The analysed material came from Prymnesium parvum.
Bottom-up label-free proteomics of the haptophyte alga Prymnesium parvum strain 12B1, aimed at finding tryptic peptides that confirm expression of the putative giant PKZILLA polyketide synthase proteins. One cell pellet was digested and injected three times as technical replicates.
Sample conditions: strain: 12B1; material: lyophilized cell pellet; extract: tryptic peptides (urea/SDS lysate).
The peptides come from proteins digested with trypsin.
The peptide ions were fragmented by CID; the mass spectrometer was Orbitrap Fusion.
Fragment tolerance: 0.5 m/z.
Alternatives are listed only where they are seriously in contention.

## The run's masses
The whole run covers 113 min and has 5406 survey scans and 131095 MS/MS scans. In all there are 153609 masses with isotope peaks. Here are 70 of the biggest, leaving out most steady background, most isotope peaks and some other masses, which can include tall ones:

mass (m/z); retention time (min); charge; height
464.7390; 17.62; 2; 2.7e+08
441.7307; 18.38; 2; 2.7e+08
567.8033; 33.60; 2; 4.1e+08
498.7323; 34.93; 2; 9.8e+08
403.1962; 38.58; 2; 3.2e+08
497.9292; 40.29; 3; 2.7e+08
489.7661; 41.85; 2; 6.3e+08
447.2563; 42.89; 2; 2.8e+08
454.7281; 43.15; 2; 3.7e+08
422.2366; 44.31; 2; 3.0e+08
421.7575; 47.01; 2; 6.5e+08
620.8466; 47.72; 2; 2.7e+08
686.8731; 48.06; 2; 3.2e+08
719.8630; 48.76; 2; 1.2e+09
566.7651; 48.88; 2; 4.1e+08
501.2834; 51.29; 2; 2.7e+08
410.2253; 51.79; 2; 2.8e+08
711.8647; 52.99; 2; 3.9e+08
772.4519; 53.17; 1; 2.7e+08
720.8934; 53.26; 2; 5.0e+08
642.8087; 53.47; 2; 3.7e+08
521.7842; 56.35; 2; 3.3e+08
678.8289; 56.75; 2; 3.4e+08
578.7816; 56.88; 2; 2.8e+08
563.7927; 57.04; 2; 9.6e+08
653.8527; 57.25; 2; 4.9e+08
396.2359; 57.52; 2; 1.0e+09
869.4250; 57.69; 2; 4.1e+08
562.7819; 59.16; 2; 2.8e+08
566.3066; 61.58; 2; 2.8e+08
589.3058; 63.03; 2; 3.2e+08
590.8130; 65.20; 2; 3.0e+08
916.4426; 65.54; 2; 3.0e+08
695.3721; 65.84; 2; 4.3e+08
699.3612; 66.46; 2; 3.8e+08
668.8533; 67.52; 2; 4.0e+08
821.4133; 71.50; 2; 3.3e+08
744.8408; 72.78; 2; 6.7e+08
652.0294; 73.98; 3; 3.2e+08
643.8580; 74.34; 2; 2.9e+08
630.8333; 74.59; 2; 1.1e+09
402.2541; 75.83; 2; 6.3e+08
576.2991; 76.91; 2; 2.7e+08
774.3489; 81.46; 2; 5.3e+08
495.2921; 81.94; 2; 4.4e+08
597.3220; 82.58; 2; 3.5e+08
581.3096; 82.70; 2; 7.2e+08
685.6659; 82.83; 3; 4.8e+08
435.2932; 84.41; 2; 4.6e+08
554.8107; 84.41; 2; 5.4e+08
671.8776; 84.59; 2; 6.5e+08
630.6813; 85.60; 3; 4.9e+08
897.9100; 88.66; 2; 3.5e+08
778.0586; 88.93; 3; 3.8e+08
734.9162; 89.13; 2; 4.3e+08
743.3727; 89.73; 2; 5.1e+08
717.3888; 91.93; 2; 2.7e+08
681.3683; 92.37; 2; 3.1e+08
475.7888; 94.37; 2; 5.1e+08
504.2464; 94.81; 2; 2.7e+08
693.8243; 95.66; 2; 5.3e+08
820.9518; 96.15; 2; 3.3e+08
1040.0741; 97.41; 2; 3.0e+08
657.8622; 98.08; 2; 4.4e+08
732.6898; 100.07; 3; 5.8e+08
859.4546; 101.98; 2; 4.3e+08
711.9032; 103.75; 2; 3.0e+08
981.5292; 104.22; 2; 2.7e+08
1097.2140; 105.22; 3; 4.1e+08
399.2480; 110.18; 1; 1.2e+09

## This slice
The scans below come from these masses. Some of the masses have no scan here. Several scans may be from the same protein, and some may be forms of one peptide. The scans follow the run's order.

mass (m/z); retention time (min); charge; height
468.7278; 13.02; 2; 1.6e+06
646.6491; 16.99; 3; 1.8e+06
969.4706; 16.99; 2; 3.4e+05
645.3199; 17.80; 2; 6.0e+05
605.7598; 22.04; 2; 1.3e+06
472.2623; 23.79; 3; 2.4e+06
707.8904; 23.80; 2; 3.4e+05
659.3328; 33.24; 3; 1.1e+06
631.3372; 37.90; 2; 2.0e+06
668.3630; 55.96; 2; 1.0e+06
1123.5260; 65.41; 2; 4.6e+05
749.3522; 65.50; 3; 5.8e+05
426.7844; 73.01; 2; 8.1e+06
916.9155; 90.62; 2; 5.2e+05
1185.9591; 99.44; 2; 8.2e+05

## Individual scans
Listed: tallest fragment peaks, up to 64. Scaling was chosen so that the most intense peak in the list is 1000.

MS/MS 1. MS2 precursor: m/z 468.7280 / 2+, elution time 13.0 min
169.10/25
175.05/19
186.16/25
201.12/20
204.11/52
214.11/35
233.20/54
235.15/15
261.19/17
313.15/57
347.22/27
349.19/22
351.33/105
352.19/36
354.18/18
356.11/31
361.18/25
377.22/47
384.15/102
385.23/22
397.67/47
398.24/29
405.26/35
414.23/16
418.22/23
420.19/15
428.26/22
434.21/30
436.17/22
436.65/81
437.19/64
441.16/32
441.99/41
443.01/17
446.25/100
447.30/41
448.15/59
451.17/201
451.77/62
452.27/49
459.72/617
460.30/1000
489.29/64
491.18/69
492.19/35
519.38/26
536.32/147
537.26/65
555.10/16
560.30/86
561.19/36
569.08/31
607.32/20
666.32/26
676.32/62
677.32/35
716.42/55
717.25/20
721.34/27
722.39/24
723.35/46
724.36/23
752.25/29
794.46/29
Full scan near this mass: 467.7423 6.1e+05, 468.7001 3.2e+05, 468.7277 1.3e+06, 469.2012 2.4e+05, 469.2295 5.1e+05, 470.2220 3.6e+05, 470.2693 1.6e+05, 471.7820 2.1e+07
Assigned peaks:
| m/z | ion |
|---|---|
| 418.22 | y3 +QDR |
| 489.29 | y4 +A |
| 560.30 | y5 +A |
| 723.35 | y6 +Y |
| 794.46 | y7 +A |
| 214.11 | b3 +AAA |
| 377.22 | b4 +Y |
| 448.15 | b5 +A |
| 519.38 | b6 +A |
| 186.16 | a3 |
| 459.72 | parent-H2O(2+) |
| 561.19 | y5 13C |
| 724.36 | y6 13C |
Proposed peptide: AAAYAAQDR (high)
Protein: Stress-induced-phosphoprotein 1 (AB1Y20_002812, A0AB34JAL7)

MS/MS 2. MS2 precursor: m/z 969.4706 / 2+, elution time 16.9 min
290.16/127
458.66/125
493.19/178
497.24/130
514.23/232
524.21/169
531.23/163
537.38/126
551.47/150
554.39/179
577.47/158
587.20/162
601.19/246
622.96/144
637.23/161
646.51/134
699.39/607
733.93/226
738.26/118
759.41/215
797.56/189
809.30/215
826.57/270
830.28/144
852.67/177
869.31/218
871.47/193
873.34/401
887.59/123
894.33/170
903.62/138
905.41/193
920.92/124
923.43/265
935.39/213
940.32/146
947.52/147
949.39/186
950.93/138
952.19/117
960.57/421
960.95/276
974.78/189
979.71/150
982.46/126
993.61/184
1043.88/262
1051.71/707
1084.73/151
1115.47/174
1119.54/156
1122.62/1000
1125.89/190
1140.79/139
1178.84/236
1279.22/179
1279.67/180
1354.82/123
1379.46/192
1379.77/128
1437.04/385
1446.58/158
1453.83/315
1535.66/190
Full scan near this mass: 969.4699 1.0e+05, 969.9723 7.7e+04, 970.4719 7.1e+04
Assigned peaks:
| m/z | ion |
|---|---|
| 699.39 | y7 |
| 923.43 | y9 +SH |
| 1051.71 | y11 +GA |
| 1122.62 | y12 +A |
| 1379.77 | y15 +TGV |
| 1437.04 | y16 +G |
| 826.57 | y18(2+) +SQ |
| 1535.66 | b18 |
| 514.23 | y5-NH3 |
| 905.41 | y9-H2O |
| 869.31 | b11-H2O |
| 531.23 | y5 or a7 |
| 887.59 | b11 or b21-H2O(2+) |
| 960.57 | parent-H2O(2+) |
Proposed peptide: SGAASQGTGVAGASHPAQQGAK (fairly high)
Protein: Apple domain-containing protein (AB1Y20_005108, A0AB34J5B5)

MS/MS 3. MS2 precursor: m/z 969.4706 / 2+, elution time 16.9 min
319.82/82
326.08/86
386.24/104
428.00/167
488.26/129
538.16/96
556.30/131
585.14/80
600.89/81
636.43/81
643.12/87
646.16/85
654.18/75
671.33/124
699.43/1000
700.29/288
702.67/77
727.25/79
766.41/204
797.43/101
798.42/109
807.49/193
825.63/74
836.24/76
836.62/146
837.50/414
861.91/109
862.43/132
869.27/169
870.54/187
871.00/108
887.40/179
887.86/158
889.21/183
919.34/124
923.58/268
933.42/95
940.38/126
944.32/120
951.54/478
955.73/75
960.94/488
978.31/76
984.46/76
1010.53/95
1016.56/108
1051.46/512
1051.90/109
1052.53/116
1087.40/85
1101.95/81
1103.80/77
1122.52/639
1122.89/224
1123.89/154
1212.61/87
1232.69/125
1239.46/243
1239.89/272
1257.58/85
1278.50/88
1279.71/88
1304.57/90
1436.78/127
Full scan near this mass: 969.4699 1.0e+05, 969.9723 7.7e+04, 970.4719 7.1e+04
The same precursor as scan 2 and at about the same time. Recurring here: that scan's y7, y9, y11, y12 and y16.
Assigned peaks:
| m/z | ion |
|---|---|
| 699.43 | y7 |
| 836.62 | y8 +H |
| 923.58 | y9 +S |
| 1051.46 | y11 +GA |
| 1122.52 | y12 +A |
| 1278.50 | y14 +GV |
| 1436.78 | y16 +GT |
| 861.91 | y19(2+) +ASQ |
| 887.40 | b11 |
| 944.32 | b12 +G |
| 1239.46 | b15 +ASH |
| 386.24 | y4-NH3 |
| 798.42 | b10-H2O |
| 870.54 | b11-NH3 |
| 960.94 | parent-H2O(2+) |
Proposed peptide: SGAASQGTGVAGASHPAQQGAK (fairly high)
Protein: Apple domain-containing protein (AB1Y20_005108, A0AB34J5B5)

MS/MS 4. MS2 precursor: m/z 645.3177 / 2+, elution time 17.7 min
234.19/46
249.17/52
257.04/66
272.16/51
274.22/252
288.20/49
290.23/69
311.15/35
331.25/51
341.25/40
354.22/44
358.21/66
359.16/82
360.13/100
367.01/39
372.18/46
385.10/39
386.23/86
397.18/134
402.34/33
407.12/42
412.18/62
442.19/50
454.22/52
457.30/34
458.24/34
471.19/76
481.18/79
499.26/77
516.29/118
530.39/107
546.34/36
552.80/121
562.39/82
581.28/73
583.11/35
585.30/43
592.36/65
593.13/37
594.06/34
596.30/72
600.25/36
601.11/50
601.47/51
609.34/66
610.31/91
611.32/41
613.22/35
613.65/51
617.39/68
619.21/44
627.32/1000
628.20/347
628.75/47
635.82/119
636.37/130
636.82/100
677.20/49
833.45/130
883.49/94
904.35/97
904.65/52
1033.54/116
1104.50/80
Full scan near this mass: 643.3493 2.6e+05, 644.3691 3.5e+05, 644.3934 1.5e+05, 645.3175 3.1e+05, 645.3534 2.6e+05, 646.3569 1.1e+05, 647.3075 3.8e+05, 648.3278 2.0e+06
Assigned peaks:
| m/z | ion |
|---|---|
| 562.39 | y5 |
| 833.45 | y8 +GVD |
| 904.35 | y9 +A |
| 1033.54 | y10 +E |
| 1104.50 | y11 +A |
| 552.80 | y11(2+) |
| 257.04 | b3 +NAA |
| 386.23 | b4 +E |
| 457.30 | b5 +A |
| 613.22 | b7 +GV |
| 596.30 | b7-NH3 |
| 358.21 | a4 |
| 636.37 | parent-H2O(2+) |
Proposed peptide: NAAEAGVDEASKK (high)
Protein: Stress-induced-phosphoprotein 1 (AB1Y20_002812, A0AB34JAL7)

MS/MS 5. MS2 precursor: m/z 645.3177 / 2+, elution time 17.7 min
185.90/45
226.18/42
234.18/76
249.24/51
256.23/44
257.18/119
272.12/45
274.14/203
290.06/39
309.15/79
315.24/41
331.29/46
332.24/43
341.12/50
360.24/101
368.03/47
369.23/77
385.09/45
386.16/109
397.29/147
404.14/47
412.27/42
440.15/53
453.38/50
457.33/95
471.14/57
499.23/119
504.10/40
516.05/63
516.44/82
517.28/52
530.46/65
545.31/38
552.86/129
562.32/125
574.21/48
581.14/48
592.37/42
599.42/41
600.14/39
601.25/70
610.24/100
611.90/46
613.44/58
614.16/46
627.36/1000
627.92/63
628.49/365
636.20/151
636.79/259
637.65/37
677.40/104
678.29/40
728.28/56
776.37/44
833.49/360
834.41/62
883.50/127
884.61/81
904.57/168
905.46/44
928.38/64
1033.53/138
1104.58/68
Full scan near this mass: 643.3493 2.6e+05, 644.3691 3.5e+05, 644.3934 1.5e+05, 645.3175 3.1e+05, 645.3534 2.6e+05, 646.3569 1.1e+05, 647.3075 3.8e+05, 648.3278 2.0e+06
The same precursor as scan 4 and at about the same time. The peaks in common include scan 4's b5, b7, y5, y8, y9, y10, y11 and y11(2+).
Assigned peaks:
| m/z | ion |
|---|---|
| 562.32 | y5 |
| 677.40 | y6 +D |
| 776.37 | y7 +V |
| 833.49 | y8 +G |
| 904.57 | y9 +A |
| 1033.53 | y10 +E |
| 1104.58 | y11 +A |
| 552.86 | y11(2+) |
| 257.18 | b3 +NAA |
| 386.16 | b4 +E |
| 457.33 | b5 +A |
| 613.44 | b7 +GV |
| 728.28 | b8 +D |
| 928.38 | b10 +EA |
| 545.31 | y5-NH3 |
| 369.23 | b4-NH3 |
| 440.15 | b5-NH3 |
| 636.20 | parent-H2O(2+) |
| 678.29 | y6 13C |
| 834.41 | y8 13C |
| 905.46 | y9 13C |
Proposed peptide: NAAEAGVDEASKK (high)
Protein: Stress-induced-phosphoprotein 1 (AB1Y20_002812, A0AB34JAL7)

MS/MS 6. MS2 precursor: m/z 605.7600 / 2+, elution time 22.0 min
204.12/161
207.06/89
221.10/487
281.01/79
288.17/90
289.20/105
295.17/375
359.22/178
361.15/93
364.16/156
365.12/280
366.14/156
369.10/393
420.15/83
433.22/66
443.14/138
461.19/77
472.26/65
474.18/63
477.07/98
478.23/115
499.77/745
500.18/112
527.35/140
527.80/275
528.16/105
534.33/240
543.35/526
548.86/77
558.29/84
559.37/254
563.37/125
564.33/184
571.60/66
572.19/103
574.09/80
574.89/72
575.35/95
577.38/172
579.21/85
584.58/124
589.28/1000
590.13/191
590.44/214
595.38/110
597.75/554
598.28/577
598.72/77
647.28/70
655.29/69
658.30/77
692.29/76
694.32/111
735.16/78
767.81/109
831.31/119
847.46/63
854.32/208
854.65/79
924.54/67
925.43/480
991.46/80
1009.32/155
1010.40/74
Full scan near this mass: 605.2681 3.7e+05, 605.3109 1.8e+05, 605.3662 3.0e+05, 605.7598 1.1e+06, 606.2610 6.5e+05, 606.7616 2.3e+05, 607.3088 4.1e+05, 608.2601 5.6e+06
Assigned peaks:
| m/z | ion |
|---|---|
| 204.12 | y2 +GK |
| 364.16 | y3 +C(+57.02) |
| 477.07 | y4 +L |
| 564.33 | y5 +S |
| 692.29 | y6 +Q |
| 288.17 | b3 +SAE |
| 359.22 | b4 +A |
| 647.28 | b6 +C(+57.02)Q |
| 847.46 | b8 +SL |
| 597.75 | parent-NH3(2+) |
Proposed peptide: SAEAC(+57.02)QSLC(+57.02)GK (fairly high)
Protein: Apple domain-containing protein (AB1Y20_005108, A0AB34J5B5)

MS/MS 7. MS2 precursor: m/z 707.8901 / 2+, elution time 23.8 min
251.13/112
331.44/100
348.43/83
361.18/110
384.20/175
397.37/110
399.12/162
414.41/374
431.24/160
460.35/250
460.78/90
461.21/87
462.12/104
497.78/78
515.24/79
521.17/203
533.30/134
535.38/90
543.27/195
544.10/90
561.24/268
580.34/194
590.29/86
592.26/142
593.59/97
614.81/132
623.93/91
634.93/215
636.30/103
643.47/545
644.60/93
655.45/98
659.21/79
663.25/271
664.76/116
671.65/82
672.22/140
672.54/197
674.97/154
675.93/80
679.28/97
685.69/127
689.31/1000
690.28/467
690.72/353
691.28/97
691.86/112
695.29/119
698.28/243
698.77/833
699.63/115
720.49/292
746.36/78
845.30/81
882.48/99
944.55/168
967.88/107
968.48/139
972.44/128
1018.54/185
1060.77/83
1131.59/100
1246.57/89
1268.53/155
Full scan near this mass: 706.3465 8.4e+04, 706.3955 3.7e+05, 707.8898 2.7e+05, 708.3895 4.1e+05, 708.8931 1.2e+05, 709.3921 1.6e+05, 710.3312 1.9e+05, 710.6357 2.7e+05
Assigned peaks:
| m/z | ion |
|---|---|
| 397.37 | y3 +LHK |
| 720.49 | y6 +PLI |
| 944.55 | y8 +SH |
| 580.34 | y10(2+) +QS |
| 1246.57 | y11 +S |
| 623.93 | y11(2+) |
| 672.54 | y12(2+) +P |
| 384.20 | b4 |
| 695.29 | b7 +SSH |
| 1018.54 | b10 +PLI |
| 1131.59 | b11 +L |
| 1268.53 | b12 +H |
| 698.77 | parent-H2O(2+) |
Proposed peptide: APSQSSHPLILHK (high)
Protein: Phosphoribosyltransferase domain-containing protein (AB1Y20_004650, A0AB34IZE1)

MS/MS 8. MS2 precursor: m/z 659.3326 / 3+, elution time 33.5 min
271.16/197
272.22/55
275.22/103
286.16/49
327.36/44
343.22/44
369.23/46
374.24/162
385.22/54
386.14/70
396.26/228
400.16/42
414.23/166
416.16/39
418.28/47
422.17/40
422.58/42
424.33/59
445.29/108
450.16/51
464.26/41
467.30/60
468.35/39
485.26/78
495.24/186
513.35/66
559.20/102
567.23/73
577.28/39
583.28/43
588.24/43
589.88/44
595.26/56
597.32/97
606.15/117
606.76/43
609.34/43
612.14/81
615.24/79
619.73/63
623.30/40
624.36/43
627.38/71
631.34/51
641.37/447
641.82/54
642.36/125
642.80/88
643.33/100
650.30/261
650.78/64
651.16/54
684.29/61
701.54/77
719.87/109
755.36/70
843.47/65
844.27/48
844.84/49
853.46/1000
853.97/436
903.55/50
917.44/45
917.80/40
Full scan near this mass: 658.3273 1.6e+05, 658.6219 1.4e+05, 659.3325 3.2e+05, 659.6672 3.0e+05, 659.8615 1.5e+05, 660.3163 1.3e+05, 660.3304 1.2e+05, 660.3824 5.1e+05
Assigned peaks:
| m/z | ion |
|---|---|
| 418.28 | y4 |
| 843.47 | y8 |
| 414.23 | y12(3+) |
| 719.87 | y15(2+) +AGA |
| 853.46 | y18(2+) +PVA |
| 271.16 | b3 +AAQ |
| 467.30 | b5 +PV |
| 609.34 | b7 +AA |
| 612.14 | y19(3+) or y12-NH3(2+) |
Proposed peptide: AAQPVAAGAHASTPQEAAATR (fairly high)
Protein: Apple domain-containing protein (AB1Y20_005108, A0AB34J5B5)

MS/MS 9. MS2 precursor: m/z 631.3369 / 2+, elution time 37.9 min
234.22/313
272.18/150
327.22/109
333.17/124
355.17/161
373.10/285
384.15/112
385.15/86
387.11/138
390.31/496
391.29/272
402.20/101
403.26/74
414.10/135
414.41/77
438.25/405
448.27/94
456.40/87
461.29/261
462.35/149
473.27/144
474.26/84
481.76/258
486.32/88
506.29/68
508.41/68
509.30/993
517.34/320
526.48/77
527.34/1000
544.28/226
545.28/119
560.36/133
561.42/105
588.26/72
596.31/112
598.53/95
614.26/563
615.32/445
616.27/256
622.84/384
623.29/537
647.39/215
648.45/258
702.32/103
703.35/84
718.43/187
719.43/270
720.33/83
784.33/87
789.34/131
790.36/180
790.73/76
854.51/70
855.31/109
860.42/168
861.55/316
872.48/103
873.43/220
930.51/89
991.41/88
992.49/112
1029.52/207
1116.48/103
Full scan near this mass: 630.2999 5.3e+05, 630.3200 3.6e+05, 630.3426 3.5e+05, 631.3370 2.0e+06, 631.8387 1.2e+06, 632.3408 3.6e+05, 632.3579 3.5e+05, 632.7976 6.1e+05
Assigned peaks:
| m/z | ion |
|---|---|
| 234.22 | y2 +SK |
| 333.17 | y3 +V |
| 390.31 | y4 +G |
| 461.29 | y5 +A |
| 560.36 | y6 +V |
| 647.39 | y7 +S |
| 718.43 | y8 +A |
| 789.34 | y9 +A |
| 860.42 | y10 +A |
| 402.20 | b5 |
| 473.27 | b6 +A |
| 544.28 | b7 +A |
| 702.32 | b9 +AS |
| 872.48 | b11 +VA |
| 384.15 | b5-H2O |
| 854.51 | b11-H2O |
| 623.29 | parent-NH3(2+) |
Proposed peptide: AATSAAAASVAGVSK (high)
Protein: Apple domain-containing protein (AB1Y20_005108, A0AB34J5B5)

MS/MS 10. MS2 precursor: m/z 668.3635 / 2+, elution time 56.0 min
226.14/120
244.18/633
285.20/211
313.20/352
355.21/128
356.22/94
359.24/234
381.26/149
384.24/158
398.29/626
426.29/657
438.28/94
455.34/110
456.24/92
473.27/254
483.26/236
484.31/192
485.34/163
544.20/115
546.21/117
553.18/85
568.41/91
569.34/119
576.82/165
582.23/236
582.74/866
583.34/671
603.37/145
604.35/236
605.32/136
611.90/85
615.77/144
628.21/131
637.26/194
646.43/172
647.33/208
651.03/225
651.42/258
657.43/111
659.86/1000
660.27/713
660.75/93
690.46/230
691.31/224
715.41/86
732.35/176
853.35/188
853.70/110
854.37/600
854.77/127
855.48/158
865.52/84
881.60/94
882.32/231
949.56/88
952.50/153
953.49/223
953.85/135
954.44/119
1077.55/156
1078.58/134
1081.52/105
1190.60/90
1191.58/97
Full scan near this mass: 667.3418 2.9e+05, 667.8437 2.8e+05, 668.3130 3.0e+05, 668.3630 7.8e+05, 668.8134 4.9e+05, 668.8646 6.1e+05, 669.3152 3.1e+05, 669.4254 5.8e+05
Assigned peaks:
| m/z | ion |
|---|---|
| 546.21 | y5 |
| 603.37 | y6 +G |
| 690.46 | y7 +S |
| 853.35 | y8 +Y |
| 952.50 | y9 +V |
| 611.90 | y13(2+) |
| 313.20 | b4 |
| 384.24 | b5 +A |
| 483.26 | b6 +V |
| 646.43 | b7 +Y |
| 715.41 | b8-H2O |
| 285.20 | a4 |
| 455.34 | a6 |
| 660.27 | parent-NH3(2+) |
Proposed peptide: LAAGAVYSGGTQLK (high)
Protein: Protein NLRC3 (AB1Y20_006308, A0AB34J296)

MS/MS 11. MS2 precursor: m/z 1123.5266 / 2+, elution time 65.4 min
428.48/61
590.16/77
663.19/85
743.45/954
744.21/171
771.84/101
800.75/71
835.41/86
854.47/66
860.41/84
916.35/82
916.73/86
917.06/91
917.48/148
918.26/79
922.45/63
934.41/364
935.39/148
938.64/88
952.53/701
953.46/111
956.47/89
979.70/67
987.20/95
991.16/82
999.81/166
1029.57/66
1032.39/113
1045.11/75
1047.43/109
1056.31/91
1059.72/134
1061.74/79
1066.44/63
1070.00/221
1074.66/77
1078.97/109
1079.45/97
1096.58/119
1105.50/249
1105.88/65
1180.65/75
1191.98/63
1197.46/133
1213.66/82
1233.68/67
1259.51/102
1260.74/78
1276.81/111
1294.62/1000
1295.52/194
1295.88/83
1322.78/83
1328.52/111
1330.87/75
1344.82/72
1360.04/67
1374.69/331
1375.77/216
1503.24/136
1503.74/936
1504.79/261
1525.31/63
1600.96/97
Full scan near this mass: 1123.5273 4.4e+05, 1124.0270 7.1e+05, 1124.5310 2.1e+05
Assigned peaks:
| m/z | ion |
|---|---|
| 743.45 | y8 |
| 987.20 | y10 +DE |
| 1197.46 | y12 +PL |
| 1294.62 | y13 +P |
| 663.19 | b7 |
| 952.53 | b10 +STT |
| 1259.51 | b13 +PPL |
| 1374.69 | b14 +D |
| 1503.74 | b15 +E |
| 1600.96 | b16 +P |
| 956.47 | b19(2+) +PDV |
| 854.47 | y9-H2O |
| 934.41 | b10-H2O |
| 1032.39 | b11-NH3 |
| 953.46 | b10 13C |
| 1295.52 | y13 13C |
| 1375.77 | b14 13C |
| 1504.79 | b15 13C |
Proposed peptide: ASAAHPQSTTPPLDEPPDVSSAA (fairly high)
Protein: Transmembrane protein (AB1Y20_006562, A0AB34J011)

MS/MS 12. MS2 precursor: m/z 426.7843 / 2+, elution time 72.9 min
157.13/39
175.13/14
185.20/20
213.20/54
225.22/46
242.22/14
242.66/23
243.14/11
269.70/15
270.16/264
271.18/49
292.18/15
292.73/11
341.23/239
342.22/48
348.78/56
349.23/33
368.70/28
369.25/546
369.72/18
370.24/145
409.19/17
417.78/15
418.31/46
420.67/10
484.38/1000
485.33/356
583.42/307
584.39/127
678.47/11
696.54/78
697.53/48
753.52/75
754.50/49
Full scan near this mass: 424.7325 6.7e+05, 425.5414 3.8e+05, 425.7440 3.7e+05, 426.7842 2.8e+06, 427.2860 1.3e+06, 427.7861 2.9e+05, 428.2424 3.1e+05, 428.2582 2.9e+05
Assigned peaks:
| m/z | ion |
|---|---|
| 175.13 | y1 +R |
| 484.38 | y4 +PVL |
| 242.66 | y4(2+) |
| 583.42 | y5 +V |
| 696.54 | y6 +I |
| 348.78 | y6(2+) |
| 753.52 | y7 +G |
| 270.16 | b3 +VGI |
| 369.25 | b4 +V |
| 242.22 | a3 |
| 341.23 | a4 |
| 485.33 | y4 13C |
| 584.39 | y5 13C |
Proposed peptide: VGIVPVLR (high)
Protein: Phosphoribosyltransferase domain-containing protein (AB1Y20_004650, A0AB34IZE1)

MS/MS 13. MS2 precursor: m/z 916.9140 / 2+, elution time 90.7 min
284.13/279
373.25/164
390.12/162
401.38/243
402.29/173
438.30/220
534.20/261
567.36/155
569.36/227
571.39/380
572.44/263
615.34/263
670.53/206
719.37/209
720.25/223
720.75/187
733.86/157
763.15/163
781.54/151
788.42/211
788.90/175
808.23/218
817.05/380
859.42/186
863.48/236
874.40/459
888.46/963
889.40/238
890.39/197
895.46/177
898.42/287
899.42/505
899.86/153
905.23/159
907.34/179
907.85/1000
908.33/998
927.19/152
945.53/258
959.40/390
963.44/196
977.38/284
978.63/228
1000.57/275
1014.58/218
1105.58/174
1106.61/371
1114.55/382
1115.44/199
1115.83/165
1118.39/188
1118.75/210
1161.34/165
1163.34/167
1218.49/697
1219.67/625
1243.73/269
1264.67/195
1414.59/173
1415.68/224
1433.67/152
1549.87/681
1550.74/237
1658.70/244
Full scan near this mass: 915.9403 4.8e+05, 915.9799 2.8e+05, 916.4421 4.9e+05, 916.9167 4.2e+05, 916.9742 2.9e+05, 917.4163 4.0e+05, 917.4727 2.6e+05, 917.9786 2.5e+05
Assigned peaks:
| m/z | ion |
|---|---|
| 534.20 | y4 |
| 720.25 | y5 +W |
| 888.46 | y7 +PA |
| 959.40 | y8 +A |
| 1161.34 | y10 +SD |
| 1218.49 | y11 +G |
| 781.54 | y14(2+) +TEL |
| 373.25 | b4 |
| 615.34 | b6 +EL |
| 874.40 | b9 +GSD |
| 945.53 | b10 +A |
| 1414.59 | b14 |
| 1658.70 | b16 +DE |
| 907.85 | parent-H2O(2+) |
| 889.40 | y7 13C |
| 1219.67 | y11 13C |
Proposed peptide: SALTELGSDAPAWDDER (high)
Protein: PPM-type phosphatase domain-containing protein (AB1Y20_009701, A0AB34K596)

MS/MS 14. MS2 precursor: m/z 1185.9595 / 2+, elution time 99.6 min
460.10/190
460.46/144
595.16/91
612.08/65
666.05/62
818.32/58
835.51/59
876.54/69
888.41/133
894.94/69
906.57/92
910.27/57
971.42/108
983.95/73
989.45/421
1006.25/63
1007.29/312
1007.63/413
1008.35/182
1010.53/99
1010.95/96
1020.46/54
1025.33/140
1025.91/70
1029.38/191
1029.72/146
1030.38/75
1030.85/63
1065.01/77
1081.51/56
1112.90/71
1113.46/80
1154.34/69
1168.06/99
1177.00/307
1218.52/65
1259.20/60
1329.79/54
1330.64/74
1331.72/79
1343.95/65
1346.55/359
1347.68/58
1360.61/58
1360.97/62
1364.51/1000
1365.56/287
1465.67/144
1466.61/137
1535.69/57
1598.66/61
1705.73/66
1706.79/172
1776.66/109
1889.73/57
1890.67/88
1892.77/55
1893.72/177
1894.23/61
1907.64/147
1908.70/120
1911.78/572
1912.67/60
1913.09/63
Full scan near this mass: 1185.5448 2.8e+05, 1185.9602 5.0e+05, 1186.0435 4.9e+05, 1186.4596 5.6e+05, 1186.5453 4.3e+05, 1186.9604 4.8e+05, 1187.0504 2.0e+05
Assigned peaks:
| m/z | ion |
|---|---|
| 595.16 | y5 |
| 666.05 | y6 +A |
| 910.27 | y8 +DE |
| 1025.33 | y9 +D |
| 1154.34 | y10 +E |
| 1364.51 | y12 +PL |
| 1465.67 | y13 +T |
| 835.51 | b8 |
| 906.57 | b9 +A |
| 1007.63 | b10 +T |
| 1346.55 | b13 +PLE |
| 1705.73 | b16 +DDE |
| 1776.66 | b17 +A |
| 1907.64 | b18 +M |
| 818.32 | b8-NH3 |
| 888.41 | b9-H2O |
| 989.45 | b10-H2O |
| 1889.73 | b18-H2O |
| 1177.00 | parent-H2O(2+) |
| 1347.68 | b13 13C |
| 1365.56 | y12 13C |
| 1466.61 | y13 13C |
| 1908.70 | b18 13C |
Proposed peptide: MFGTGPEDATPLEDDEAMQDDS (fairly high)
Protein: Phosphoribosyltransferase domain-containing protein (AB1Y20_004650, A0AB34IZE1)

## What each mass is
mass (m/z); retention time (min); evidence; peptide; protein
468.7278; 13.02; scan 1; AAAYAAQDR; Stress-induced-phosphoprotein 1 (A0AB34JAL7)
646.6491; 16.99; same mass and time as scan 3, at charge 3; SGAASQGTGVAGASHPAQQGAK; Apple domain-containing protein (A0AB34J5B5)
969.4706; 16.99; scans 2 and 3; SGAASQGTGVAGASHPAQQGAK; Apple domain-containing protein (A0AB34J5B5)
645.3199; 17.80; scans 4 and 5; NAAEAGVDEASKK; Stress-induced-phosphoprotein 1 (A0AB34JAL7)
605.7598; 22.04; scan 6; SAEAC(+57.02)QSLC(+57.02)GK; Apple domain-containing protein (A0AB34J5B5)
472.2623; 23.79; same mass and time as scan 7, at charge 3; APSQSSHPLILHK; Phosphoribosyltransferase domain-containing protein (A0AB34IZE1)
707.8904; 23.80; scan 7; APSQSSHPLILHK; Phosphoribosyltransferase domain-containing protein (A0AB34IZE1)
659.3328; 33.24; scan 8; AAQPVAAGAHASTPQEAAATR; Apple domain-containing protein (A0AB34J5B5)
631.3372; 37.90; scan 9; AATSAAAASVAGVSK; Apple domain-containing protein (A0AB34J5B5)
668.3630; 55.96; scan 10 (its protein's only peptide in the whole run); LAAGAVYSGGTQLK; Protein NLRC3 (A0AB34J296) (rests on one peptide)
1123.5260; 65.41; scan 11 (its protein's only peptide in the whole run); ASAAHPQSTTPPLDEPPDVSSAA; Transmembrane protein (A0AB34J011) (rests on one peptide)
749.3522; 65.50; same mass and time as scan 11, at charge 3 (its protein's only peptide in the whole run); ASAAHPQSTTPPLDEPPDVSSAA; Transmembrane protein (A0AB34J011) (rests on one peptide)
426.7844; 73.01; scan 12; VGIVPVLR; Phosphoribosyltransferase domain-containing protein (A0AB34IZE1)
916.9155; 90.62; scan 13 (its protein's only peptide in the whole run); SALTELGSDAPAWDDER; PPM-type phosphatase domain-containing protein (A0AB34K596) (rests on one peptide)
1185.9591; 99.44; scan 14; MFGTGPEDATPLEDDEAMQDDS; Phosphoribosyltransferase domain-containing protein (A0AB34IZE1)

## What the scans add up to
- Scans 1, 4 and 5: 2 peptides of Stress-induced-phosphoprotein 1 (AB1Y20_002812, A0AB34JAL7). These scans cover residues 46-54 and 152-164 of its 257 residues.
- Scans 2, 3, 6, 8 and 9: 4 peptides of Apple domain-containing protein (AB1Y20_005108, A0AB34J5B5). These scans cover residues 61-71, 757-778, 824-844 and 938-952 of its 1007 residues.
- Scans 7, 12 and 14: 3 peptides of Phosphoribosyltransferase domain-containing protein (AB1Y20_004650, A0AB34IZE1). These scans cover residues 2-14, 70-77 and 212-233 of its 233 residues.